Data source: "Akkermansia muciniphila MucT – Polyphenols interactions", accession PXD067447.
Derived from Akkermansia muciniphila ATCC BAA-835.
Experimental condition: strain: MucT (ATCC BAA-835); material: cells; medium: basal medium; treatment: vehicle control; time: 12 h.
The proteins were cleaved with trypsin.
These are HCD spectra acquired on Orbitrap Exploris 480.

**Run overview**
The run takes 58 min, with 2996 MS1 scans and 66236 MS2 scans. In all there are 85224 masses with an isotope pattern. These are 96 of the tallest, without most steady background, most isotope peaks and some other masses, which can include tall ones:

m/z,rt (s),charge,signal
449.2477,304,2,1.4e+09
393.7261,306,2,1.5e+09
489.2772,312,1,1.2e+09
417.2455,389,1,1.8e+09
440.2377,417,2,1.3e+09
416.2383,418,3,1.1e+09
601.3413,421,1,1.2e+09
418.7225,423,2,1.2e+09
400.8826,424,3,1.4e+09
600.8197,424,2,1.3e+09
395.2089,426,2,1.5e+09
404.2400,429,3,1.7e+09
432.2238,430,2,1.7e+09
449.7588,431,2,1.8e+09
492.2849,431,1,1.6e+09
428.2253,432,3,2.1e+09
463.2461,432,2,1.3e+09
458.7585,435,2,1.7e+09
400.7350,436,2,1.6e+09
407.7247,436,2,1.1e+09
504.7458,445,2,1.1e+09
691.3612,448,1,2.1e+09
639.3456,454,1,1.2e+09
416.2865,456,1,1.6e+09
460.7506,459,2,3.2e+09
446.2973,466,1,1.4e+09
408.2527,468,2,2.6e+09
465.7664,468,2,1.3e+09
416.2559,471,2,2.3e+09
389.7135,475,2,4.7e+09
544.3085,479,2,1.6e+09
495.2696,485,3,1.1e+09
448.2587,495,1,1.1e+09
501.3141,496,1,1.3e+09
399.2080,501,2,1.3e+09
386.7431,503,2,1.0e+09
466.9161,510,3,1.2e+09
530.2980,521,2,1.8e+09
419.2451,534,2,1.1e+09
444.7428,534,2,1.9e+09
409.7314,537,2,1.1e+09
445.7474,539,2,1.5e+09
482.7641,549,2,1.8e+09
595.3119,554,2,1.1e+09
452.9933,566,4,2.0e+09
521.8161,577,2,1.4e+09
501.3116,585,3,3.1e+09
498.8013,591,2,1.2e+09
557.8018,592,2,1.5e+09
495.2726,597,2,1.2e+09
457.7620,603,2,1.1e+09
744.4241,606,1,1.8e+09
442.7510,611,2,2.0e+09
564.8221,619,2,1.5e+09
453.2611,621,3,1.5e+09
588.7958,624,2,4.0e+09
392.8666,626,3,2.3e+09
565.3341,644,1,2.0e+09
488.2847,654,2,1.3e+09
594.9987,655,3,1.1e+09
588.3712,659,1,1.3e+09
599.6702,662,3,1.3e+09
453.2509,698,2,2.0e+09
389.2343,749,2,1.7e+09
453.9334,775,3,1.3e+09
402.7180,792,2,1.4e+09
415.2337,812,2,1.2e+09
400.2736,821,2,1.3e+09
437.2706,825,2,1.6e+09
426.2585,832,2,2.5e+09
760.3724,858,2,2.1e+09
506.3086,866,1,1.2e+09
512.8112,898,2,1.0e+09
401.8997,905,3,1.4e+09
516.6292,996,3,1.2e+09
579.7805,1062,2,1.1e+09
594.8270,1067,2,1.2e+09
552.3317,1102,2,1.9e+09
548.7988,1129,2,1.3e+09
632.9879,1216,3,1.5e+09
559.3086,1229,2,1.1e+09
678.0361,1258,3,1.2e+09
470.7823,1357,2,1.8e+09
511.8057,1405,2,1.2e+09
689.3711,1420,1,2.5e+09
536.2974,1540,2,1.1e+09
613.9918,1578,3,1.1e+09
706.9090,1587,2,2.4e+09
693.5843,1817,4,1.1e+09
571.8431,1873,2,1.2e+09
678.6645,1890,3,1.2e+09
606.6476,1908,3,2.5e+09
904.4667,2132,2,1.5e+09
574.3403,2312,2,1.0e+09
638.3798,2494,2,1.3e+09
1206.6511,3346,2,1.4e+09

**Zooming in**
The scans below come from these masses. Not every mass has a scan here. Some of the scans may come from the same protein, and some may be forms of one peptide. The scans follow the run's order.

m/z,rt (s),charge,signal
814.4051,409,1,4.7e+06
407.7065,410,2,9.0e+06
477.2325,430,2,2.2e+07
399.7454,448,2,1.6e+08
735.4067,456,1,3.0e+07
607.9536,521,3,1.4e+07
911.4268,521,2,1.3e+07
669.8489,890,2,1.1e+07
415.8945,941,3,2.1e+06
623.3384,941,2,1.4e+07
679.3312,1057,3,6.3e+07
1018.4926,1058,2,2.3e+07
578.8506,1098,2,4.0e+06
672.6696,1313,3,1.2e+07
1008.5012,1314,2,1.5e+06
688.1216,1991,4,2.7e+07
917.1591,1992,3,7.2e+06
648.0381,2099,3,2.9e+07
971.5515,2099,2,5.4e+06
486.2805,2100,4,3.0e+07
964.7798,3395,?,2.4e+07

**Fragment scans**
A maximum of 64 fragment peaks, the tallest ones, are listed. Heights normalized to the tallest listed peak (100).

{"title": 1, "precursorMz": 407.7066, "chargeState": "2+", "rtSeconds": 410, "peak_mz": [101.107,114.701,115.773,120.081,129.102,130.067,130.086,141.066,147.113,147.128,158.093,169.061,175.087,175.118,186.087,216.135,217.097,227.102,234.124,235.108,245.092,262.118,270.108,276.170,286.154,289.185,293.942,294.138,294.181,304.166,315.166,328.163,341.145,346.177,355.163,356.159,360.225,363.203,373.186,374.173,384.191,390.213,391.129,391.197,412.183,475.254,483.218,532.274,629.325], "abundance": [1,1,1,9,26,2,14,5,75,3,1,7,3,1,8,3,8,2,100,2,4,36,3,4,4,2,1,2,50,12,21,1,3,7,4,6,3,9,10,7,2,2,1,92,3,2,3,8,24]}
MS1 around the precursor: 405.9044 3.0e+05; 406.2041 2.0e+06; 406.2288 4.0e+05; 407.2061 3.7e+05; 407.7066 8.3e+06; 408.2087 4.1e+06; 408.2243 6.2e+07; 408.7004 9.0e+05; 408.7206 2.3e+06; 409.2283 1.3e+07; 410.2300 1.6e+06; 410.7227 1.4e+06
Best hit: ANPGDAAAK
Posterior probability: 0.99
Other possibilities: none in contention
Matched peaks: 147.113 y1, 289.185 y3, 360.225 y4, 475.254 y5, 532.274 y6, 629.325 y7, 315.166 y7²⁺, 186.087 b2, 129.102 y1-H2O, 130.086 y1-NH3, 169.061 b2-NH3, 158.093 a2, 270.108 int. PGD, 341.145 int. PGDA, 412.183 int. PGDAA, 483.218 int. PGDAAA, 101.107 immonium K

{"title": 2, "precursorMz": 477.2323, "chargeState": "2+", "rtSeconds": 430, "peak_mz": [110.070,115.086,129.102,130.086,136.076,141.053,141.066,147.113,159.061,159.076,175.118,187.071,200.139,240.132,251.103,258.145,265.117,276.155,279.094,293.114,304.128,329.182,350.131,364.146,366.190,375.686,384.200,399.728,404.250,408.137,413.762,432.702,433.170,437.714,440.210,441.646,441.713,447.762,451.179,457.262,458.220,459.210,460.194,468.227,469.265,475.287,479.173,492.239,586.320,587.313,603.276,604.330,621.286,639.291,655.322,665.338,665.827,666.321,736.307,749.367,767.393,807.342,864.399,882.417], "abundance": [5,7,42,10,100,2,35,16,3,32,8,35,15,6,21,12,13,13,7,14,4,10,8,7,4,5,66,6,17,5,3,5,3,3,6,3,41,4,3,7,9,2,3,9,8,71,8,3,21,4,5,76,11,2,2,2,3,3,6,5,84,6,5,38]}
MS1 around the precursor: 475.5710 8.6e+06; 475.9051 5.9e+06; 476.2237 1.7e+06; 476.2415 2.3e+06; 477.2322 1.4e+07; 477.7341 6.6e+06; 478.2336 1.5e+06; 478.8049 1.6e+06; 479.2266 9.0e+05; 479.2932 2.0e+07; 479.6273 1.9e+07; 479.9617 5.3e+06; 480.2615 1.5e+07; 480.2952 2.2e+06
Best hit: ADYEAKEK
Posterior probability: 0.99
Other possibilities: none in contention
Matched peaks: 147.113 y1, 276.155 y2, 404.250 y3, 475.287 y4, 604.330 y5, 767.393 y6, 384.200 y6²⁺, 882.417 y7, 441.713 y7²⁺, 187.071 b2, 350.131 b3, 479.173 b4, 129.102 y1-H2O, 130.086 y1-NH3, 258.145 y2-H2O, 586.320 y5-H2O, 375.686 y6-NH3²⁺, 159.076 a2, 451.179 a4, 468.227 p-H2O²⁺, 200.139 int. AK, 265.117 int. YE-CO, 293.114 int. YE, 329.182 int. EAK, 408.137 int. DYE, 136.076 immonium Y

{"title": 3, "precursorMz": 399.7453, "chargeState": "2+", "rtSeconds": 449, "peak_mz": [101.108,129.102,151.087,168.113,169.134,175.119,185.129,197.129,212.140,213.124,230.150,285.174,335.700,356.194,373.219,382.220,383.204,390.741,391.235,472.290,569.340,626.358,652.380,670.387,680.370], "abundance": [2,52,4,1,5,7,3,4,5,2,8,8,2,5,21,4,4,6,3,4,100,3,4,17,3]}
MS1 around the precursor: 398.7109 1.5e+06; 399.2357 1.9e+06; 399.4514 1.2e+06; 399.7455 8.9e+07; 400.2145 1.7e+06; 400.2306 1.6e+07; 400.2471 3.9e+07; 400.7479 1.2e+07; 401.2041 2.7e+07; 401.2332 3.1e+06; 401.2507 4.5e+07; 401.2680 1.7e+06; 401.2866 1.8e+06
Best hit: KTPVPTR
Posterior probability: 0.99
Other possibilities: none in contention
Matched peaks: 175.119 y1, 373.219 y3, 472.290 y4, 569.340 y5, 285.174 y5²⁺, 670.387 y6, 335.700 y6²⁺, 230.150 b2, 356.194 y3-NH3, 652.380 y6-H2O, 212.140 b2-H2O, 213.124 b2-NH3, 101.108 a1, 390.741 p-H2O²⁺, 391.235 p-NH3²⁺, 169.134 int. PV-CO, 197.129 int. PV

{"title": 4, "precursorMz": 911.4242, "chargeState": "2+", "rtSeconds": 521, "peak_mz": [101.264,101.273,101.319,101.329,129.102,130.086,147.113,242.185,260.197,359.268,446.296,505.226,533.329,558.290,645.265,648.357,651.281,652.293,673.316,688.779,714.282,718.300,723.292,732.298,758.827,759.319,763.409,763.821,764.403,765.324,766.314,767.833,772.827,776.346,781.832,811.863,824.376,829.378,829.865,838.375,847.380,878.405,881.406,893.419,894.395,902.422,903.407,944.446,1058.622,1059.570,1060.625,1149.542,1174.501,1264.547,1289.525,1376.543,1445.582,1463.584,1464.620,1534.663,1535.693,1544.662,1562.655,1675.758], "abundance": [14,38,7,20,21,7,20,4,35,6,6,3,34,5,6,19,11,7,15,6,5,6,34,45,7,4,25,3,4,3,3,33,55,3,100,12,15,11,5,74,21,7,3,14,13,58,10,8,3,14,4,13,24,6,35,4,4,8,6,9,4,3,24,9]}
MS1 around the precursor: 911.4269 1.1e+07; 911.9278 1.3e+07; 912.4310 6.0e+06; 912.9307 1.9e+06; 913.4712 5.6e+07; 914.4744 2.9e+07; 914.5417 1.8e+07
Best hit: KAASAEDRDDDDSSVIK
Posterior probability: 0.99
Other possibilities: none in contention
Matched peaks: 147.113 y1, 260.197 y2, 359.268 y3, 446.296 y4, 533.329 y5, 648.357 y6, 878.405 y8, 1149.542 y10, 776.346 y14²⁺, 811.863 y15²⁺, 847.380 y16²⁺, 558.290 b6, 673.316 b7, 944.446 b9, 1174.501 b11, 1289.525 b12, 645.265 b12²⁺, 1376.543 b13, 688.779 b13²⁺, 1463.584 b14, 732.298 b14²⁺, 1562.655 b15, 781.832 b15²⁺, 1675.758 b16, 838.375 b16²⁺, 129.102 y1-H2O, 130.086 y1-NH3, 242.185 y2-H2O, 1534.663 y14-NH3, 767.833 y14-NH3²⁺, 1445.582 b14-H2O, 723.292 b14-H2O²⁺, 1544.662 b15-H2O, 772.827 b15-H2O²⁺, 829.378 b16-H2O²⁺, 829.865 b16-NH3²⁺, 902.422 p-H2O²⁺

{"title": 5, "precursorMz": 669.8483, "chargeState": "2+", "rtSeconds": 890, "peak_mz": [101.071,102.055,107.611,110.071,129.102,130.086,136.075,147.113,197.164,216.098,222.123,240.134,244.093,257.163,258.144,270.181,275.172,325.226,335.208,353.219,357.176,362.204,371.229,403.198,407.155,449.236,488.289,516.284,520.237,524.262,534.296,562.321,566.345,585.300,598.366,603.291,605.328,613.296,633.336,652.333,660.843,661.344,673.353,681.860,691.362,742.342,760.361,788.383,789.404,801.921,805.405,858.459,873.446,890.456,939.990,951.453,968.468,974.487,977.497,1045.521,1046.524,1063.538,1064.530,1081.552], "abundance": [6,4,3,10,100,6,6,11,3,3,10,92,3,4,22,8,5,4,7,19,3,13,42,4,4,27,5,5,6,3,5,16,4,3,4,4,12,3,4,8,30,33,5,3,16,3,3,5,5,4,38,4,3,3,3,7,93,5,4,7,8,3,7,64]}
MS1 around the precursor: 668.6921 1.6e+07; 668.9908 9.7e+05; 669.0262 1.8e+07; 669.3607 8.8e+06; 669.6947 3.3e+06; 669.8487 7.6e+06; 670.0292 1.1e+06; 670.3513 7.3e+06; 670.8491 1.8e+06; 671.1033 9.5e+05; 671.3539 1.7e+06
Best hit: EKIYNELSSQK
Posterior probability: 0.99
Other possibilities: none in contention
Matched peaks: 147.113 y1, 275.172 y2, 362.204 y3, 449.236 y4, 562.321 y5, 691.362 y6, 805.405 y7, 968.468 y8, 1081.552 y9, 605.328 y10²⁺, 258.144 b2, 371.229 b3, 534.296 b4, 890.456 b7, 977.497 b8, 1064.530 b9, 129.102 y1-H2O, 130.086 y1-NH3, 257.163 y2-H2O, 673.353 y6-H2O, 788.383 y7-NH3, 1063.538 y9-H2O, 240.134 b2-H2O, 353.219 b3-H2O, 516.284 b4-H2O, 1046.524 b9-H2O, 102.055 a1, 660.843 p-H2O²⁺, 216.098 int. SQ, 244.093 int. NE, 357.176 int. NEL, 407.155 int. YNE, 520.237 int. IYNE, 101.071 immonium Q, 136.075 immonium Y, 661.344 p-H2O²⁺+i

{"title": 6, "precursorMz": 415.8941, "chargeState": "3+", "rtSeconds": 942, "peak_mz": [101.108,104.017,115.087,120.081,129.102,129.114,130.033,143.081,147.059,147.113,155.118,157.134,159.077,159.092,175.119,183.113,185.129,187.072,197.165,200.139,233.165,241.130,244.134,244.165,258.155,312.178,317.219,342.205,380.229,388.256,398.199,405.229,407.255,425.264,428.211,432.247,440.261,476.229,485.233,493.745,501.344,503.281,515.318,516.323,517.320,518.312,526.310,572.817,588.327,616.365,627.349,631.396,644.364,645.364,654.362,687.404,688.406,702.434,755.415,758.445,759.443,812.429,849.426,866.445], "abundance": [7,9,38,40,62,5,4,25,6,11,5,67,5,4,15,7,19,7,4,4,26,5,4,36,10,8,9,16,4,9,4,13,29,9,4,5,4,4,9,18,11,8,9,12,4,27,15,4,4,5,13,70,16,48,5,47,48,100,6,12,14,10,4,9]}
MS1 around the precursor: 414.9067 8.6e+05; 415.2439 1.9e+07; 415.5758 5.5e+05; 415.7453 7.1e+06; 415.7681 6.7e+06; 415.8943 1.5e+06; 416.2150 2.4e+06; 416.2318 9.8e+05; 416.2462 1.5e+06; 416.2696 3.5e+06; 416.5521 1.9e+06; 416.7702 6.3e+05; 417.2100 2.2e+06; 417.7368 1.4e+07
Best hit: TGEDKVIAAVDK
Posterior probability: 0.90
Other possibilities: none in contention
Matched peaks: 147.113 y1, 432.247 y4, 503.281 y5, 616.365 y6, 572.817 y11²⁺, 159.077 b2, 129.102 y1-H2O, 244.134 y2-H2O, 101.108 immonium K
Probable second peptide in the scan: AAGEIAGLK/2 at m/z 415.24, with 143.081 b2, 317.219 y3, 388.256 y4, 501.344 y5, 687.404 y7, 758.445 y8

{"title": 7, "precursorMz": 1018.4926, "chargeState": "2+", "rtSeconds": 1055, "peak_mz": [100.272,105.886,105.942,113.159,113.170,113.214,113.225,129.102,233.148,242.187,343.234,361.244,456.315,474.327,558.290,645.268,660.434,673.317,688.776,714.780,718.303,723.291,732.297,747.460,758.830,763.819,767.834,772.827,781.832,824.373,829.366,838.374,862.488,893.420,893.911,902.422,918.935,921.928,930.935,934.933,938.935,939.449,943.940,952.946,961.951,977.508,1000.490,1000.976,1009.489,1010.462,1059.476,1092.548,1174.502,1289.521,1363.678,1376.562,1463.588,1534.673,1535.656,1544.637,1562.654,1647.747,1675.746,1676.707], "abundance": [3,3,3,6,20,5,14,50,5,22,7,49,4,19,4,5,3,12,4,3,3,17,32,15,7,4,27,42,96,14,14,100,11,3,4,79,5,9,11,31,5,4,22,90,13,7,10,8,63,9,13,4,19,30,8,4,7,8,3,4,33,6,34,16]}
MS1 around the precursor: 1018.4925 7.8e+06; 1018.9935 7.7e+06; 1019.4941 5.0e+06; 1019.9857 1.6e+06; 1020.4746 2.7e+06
Relative to scan 4, this peptide measures about 214.14 Da heavier. Recurring here: that scan's b13, b13²⁺, b14, b14²⁺, b15, b15²⁺, b16 and b16²⁺. Moved by the same mass: that scan's y1 to 361.244 (y3 here), y2 to 474.327 (y4 here), y4 to 660.434 (y6 here), y5 to 747.460 (y7 here), y6 to 862.488 (y8 here).
Best hit: KAASAEDRDDDDSSVIKTI
Posterior probability: 0.99
Other possibilities: none in contention
Matched peaks: 233.148 y2, 361.244 y3, 474.327 y4, 660.434 y6, 747.460 y7, 862.488 y8, 977.508 y9, 1092.548 y10, 1363.678 y12, 918.935 y17²⁺, 558.290 b6, 673.317 b7, 1059.476 b10, 1174.502 b11, 1289.521 b12, 645.268 b12²⁺, 1376.562 b13, 688.776 b13²⁺, 1463.588 b14, 732.297 b14²⁺, 1562.654 b15, 781.832 b15²⁺, 1675.746 b16, 838.374 b16²⁺, 902.422 b17²⁺, 952.946 b18²⁺, 343.234 y3-H2O, 456.315 y4-H2O, 723.291 b14-H2O²⁺, 1544.637 b15-H2O, 772.827 b15-H2O²⁺, 829.366 b16-H2O²⁺, 893.420 b17-H2O²⁺, 893.911 b17-NH3²⁺, 943.940 b18-H2O²⁺, 1647.747 a16, 1009.489 p-H2O²⁺, 242.187 int. IK

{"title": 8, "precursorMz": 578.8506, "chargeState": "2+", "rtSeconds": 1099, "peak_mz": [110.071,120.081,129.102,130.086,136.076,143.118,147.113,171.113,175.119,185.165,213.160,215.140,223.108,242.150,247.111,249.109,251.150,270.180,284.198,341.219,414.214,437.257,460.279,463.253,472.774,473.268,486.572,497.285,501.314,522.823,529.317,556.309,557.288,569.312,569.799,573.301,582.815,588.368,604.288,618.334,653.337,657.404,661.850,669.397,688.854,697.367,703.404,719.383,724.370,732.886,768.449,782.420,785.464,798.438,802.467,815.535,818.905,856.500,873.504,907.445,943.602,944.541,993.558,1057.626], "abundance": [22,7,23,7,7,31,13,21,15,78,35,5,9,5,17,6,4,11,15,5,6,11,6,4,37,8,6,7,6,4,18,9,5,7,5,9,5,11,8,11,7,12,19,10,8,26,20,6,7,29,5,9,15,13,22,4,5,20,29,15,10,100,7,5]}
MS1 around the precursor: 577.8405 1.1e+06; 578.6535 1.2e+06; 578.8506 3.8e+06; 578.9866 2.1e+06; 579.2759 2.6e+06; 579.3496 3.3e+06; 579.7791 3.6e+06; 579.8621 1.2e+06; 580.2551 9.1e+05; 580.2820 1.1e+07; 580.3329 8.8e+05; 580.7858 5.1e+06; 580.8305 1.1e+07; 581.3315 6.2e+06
Best hit: VIAAVDKALEK
Posterior probability: 0.99
Other possibilities: none in contention
Matched peaks: 147.113 y1, 460.279 y4, 588.368 y5, 703.404 y6, 802.467 y7, 873.504 y8, 437.257 y8²⁺, 944.541 y9, 472.774 y9²⁺, 1057.626 y10, 529.317 y10²⁺, 213.160 b2, 284.198 b3, 129.102 y1-H2O, 130.086 y1-NH3, 993.558 b10-NH3, 497.285 b10-NH3²⁺, 185.165 a2, 242.150 int. AAV
Probable second peptide in the scan: GIVAASAGNHAQGVALAAR/3 at m/z 578.65, with 171.113 b2, 175.119 y1, 270.180 b3, 341.219 b4, 501.314 y5, 657.404 y7, 785.464 y8, 856.500 y9

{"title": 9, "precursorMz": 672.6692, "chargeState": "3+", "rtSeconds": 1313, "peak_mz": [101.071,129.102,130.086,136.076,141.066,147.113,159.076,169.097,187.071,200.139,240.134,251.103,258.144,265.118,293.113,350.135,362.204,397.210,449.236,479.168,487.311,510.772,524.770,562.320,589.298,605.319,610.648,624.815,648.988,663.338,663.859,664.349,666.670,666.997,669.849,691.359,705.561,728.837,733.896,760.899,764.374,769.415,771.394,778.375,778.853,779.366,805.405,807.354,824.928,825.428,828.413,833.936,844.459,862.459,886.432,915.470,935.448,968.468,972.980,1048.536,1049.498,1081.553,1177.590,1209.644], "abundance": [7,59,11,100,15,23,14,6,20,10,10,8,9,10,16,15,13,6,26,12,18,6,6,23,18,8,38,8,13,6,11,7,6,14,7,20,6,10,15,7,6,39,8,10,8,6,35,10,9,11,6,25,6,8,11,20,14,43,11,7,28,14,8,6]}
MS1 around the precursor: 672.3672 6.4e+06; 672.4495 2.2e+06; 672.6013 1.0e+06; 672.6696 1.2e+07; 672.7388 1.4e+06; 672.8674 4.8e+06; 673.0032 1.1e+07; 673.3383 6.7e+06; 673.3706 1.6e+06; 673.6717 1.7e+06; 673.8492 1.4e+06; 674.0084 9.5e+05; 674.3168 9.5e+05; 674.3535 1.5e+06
Compared with scan 5, the neutral mass is about 677.30 Da heavier. Shared peaks include scan 5's y1, y3, y4, y5, y6, y7, y8 and y9. Moved by the same mass: scan 5's b2 to 935.448 (b8 here), b3 to 1048.536 (b9 here).
Best hit: ADYEAKEKIYNELSSQK
Posterior probability: 0.99
Other possibilities: none in contention
Matched peaks: 147.113 y1, 362.204 y3, 449.236 y4, 562.320 y5, 691.359 y6, 805.405 y7, 968.468 y8, 1081.553 y9, 1209.644 y10, 669.849 y11²⁺, 733.896 y12²⁺, 769.415 y13²⁺, 833.936 y14²⁺, 915.470 y15²⁺, 610.648 y15³⁺, 972.980 y16²⁺, 648.988 y16³⁺, 187.071 b2, 350.135 b3, 807.354 b7, 935.448 b8, 1048.536 b9, 524.770 b9²⁺, 129.102 y1-H2O, 130.086 y1-NH3, 258.144 y2-NH3, 760.899 y13-NH3²⁺, 824.928 y14-H2O²⁺, 825.428 y14-NH3²⁺, 159.076 a2, 666.670 p-H2O³⁺, 666.997 p-NH3³⁺, 200.139 int. AK, 265.118 int. YE-CO, 293.113 int. YE, 101.071 immonium Q, 136.076 immonium Y

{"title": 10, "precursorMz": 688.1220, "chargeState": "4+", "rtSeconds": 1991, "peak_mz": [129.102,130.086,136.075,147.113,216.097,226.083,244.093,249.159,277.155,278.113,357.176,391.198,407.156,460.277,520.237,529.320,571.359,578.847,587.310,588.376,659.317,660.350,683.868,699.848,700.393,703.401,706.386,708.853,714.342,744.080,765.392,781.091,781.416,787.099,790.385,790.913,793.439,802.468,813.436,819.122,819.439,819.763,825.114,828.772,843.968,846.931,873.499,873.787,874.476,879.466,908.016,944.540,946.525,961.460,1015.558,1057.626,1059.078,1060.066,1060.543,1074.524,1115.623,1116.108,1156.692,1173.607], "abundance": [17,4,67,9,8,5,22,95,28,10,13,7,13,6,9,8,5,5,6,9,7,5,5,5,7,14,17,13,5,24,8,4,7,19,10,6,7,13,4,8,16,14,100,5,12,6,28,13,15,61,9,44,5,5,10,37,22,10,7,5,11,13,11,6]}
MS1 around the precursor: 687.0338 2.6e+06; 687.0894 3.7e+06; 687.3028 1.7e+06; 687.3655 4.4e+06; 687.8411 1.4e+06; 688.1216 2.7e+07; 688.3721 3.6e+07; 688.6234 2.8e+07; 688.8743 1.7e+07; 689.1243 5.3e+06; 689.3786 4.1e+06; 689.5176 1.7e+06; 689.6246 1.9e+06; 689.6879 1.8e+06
Relative to scan 8, the neutral mass is about 1592.77 Da heavier. Shared peaks include scan 8's y4, y5, y6, y7, y8, y9, y10 and y10²⁺.
Best hit: IYNELSSQKTGEDKVIAAVDKALEK
Posterior probability: 0.99
Other possibilities: none in contention
Matched peaks: 147.113 y1, 460.277 y4, 588.376 y5, 703.401 y6, 802.468 y7, 873.499 y8, 944.540 y9, 1057.626 y10, 529.320 y10²⁺, 1156.692 y11, 578.847 y11²⁺, 793.439 y15²⁺, 843.968 y16²⁺, 908.016 y17²⁺, 1015.558 y19²⁺, 1059.078 y20²⁺, 706.386 y20³⁺, 1115.623 y21²⁺, 744.080 y21³⁺, 787.099 y22³⁺, 825.114 y23³⁺, 879.466 y24³⁺, 277.155 b2, 391.198 b3, 520.237 b4, 846.931 b15²⁺, 129.102 y1-H2O, 130.086 y1-NH3, 249.159 a2, 683.868 p-NH3⁴⁺, 216.097 int. SQ, 226.083 int. NE-H2O, 244.093 int. NE, 278.113 int. YN, 357.176 int. NEL, 407.156 int. YNE, 136.075 immonium Y

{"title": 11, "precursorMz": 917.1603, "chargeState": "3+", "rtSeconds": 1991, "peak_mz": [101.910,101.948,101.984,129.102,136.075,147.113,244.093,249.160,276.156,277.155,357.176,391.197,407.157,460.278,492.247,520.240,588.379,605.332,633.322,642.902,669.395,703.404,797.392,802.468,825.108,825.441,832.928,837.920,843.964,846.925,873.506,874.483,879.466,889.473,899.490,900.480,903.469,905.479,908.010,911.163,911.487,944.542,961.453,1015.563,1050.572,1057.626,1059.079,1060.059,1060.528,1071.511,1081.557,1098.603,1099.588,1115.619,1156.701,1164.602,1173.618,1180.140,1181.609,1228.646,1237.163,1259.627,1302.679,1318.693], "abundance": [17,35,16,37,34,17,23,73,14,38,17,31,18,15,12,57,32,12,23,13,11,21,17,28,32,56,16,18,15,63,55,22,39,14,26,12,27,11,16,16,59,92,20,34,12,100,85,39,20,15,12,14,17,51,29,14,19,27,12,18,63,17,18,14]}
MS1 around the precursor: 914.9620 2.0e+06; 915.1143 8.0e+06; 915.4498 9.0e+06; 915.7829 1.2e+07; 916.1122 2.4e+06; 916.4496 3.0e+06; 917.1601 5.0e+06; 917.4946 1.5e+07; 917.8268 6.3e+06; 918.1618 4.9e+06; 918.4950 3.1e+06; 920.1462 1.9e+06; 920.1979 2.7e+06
Same neutral mass as scan 10, at another charge and at about the same time. Recurring here: scan 10's y11, y16²⁺, y17²⁺, y19²⁺, y20²⁺, y21²⁺, y23³⁺ and y24³⁺.
Best hit: IYNELSSQKTGEDKVIAAVDKALEK
Posterior probability: 0.99
Other possibilities: none in contention
Matched peaks: 147.113 y1, 276.156 y2, 460.278 y4, 588.379 y5, 703.404 y6, 802.468 y7, 873.506 y8, 944.542 y9, 1057.626 y10, 1156.701 y11, 642.902 y12²⁺, 843.964 y16²⁺, 908.010 y17²⁺, 1015.563 y19²⁺, 1059.079 y20²⁺, 1115.619 y21²⁺, 1180.140 y22²⁺, 1237.163 y23²⁺, 825.108 y23³⁺, 1318.693 y24²⁺, 879.466 y24³⁺, 277.155 b2, 391.197 b3, 520.240 b4, 633.322 b5, 1164.602 b10, 797.392 b14²⁺, 846.925 b15²⁺, 903.469 b16²⁺, 1081.557 b20²⁺, 129.102 y1-H2O, 1050.572 y20-NH3²⁺, 837.920 b15-H2O²⁺, 1228.646 b23-H2O²⁺, 249.160 a2, 492.247 a4, 605.332 a5, 911.163 p-H2O³⁺, 911.487 p-NH3³⁺, 244.093 int. NE, 357.176 int. NEL, 407.157 int. YNE, 136.075 immonium Y, 825.441 y23³⁺+i

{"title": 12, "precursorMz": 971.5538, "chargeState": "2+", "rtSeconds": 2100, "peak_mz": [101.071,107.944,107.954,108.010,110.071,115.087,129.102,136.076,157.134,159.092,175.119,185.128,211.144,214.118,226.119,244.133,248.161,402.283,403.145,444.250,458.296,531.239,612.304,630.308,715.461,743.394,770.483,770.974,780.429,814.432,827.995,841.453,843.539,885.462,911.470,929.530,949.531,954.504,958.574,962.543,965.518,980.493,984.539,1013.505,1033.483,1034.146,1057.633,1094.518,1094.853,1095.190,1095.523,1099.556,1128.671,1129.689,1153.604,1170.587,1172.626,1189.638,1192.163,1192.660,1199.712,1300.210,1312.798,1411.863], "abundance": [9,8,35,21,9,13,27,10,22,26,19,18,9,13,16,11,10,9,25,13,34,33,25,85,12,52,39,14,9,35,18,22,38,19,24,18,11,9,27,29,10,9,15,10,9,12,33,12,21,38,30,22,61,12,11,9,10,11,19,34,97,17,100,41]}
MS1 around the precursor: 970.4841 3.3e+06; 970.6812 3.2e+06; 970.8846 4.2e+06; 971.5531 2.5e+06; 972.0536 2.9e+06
Against scan 6, the neutral mass is about 696.43 Da heavier. Moved by the same mass: that scan's y1 to 843.539 (y7 here), y4 to 1128.671 (y10 here), y5 to 1199.712 (y11 here), y6 to 1312.798 (y12 here).
Best hit: TGEDKVIAAVDKALEKVR
Posterior probability: 0.99
Other possibilities: none in contention
Matched peaks: 175.119 y1, 402.283 y3, 843.539 y7, 958.574 y8, 1057.633 y9, 1128.671 y10, 1199.712 y11, 1312.798 y12, 1411.863 y13, 770.483 y14²⁺, 827.995 y15²⁺, 403.145 b4, 531.239 b5, 630.308 b6, 743.394 b7, 814.432 b8, 885.462 b9, 984.539 b10, 1099.556 b11, 612.304 b6-H2O, 962.543 p-H2O²⁺, 157.134 int. IA-CO, 185.128 int. IA

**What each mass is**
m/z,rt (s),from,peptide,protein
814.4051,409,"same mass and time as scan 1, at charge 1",ANPGDAAAK,Uncharacterized protein (B2ULS6)
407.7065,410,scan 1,ANPGDAAAK,Uncharacterized protein (B2ULS6)
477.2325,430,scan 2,ADYEAKEK,Uncharacterized protein (B2ULS6)
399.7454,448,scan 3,KTPVPTR,Uncharacterized protein (B2ULS6)
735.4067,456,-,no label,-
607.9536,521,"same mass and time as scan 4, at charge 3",KAASAEDRDDDDSSVIK,Uncharacterized protein (B2ULS6)
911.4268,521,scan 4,KAASAEDRDDDDSSVIK,Uncharacterized protein (B2ULS6)
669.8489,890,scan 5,EKIYNELSSQK,Uncharacterized protein (B2ULS6)
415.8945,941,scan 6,TGEDKVIAAVDK,Uncharacterized protein (B2ULS6)
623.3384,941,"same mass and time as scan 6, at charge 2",TGEDKVIAAVDK,Uncharacterized protein (B2ULS6)
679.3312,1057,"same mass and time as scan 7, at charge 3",KAASAEDRDDDDSSVIKTI,Uncharacterized protein (B2ULS6)
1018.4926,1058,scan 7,KAASAEDRDDDDSSVIKTI,Uncharacterized protein (B2ULS6)
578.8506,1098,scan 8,VIAAVDKALEK,Uncharacterized protein (B2ULS6)
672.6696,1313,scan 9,ADYEAKEKIYNELSSQK,Uncharacterized protein (B2ULS6)
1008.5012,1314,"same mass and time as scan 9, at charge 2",ADYEAKEKIYNELSSQK,Uncharacterized protein (B2ULS6)
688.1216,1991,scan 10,IYNELSSQKTGEDKVIAAVDKALEK,Uncharacterized protein (B2ULS6)
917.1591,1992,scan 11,IYNELSSQKTGEDKVIAAVDKALEK,Uncharacterized protein (B2ULS6)
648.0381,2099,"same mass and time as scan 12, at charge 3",TGEDKVIAAVDKALEKVR,Uncharacterized protein (B2ULS6)
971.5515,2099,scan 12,TGEDKVIAAVDKALEKVR,Uncharacterized protein (B2ULS6)
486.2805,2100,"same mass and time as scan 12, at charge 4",TGEDKVIAAVDKALEKVR,Uncharacterized protein (B2ULS6)
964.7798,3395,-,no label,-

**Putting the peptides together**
- Scans 1, 2, 3, 4, 5, 6, 7, 8, 9, 10, 11 and 12: 11 peptides of Uncharacterized protein (Amuc_0126, B2ULS6). These scans cover residues 700-769 of its 769 residues.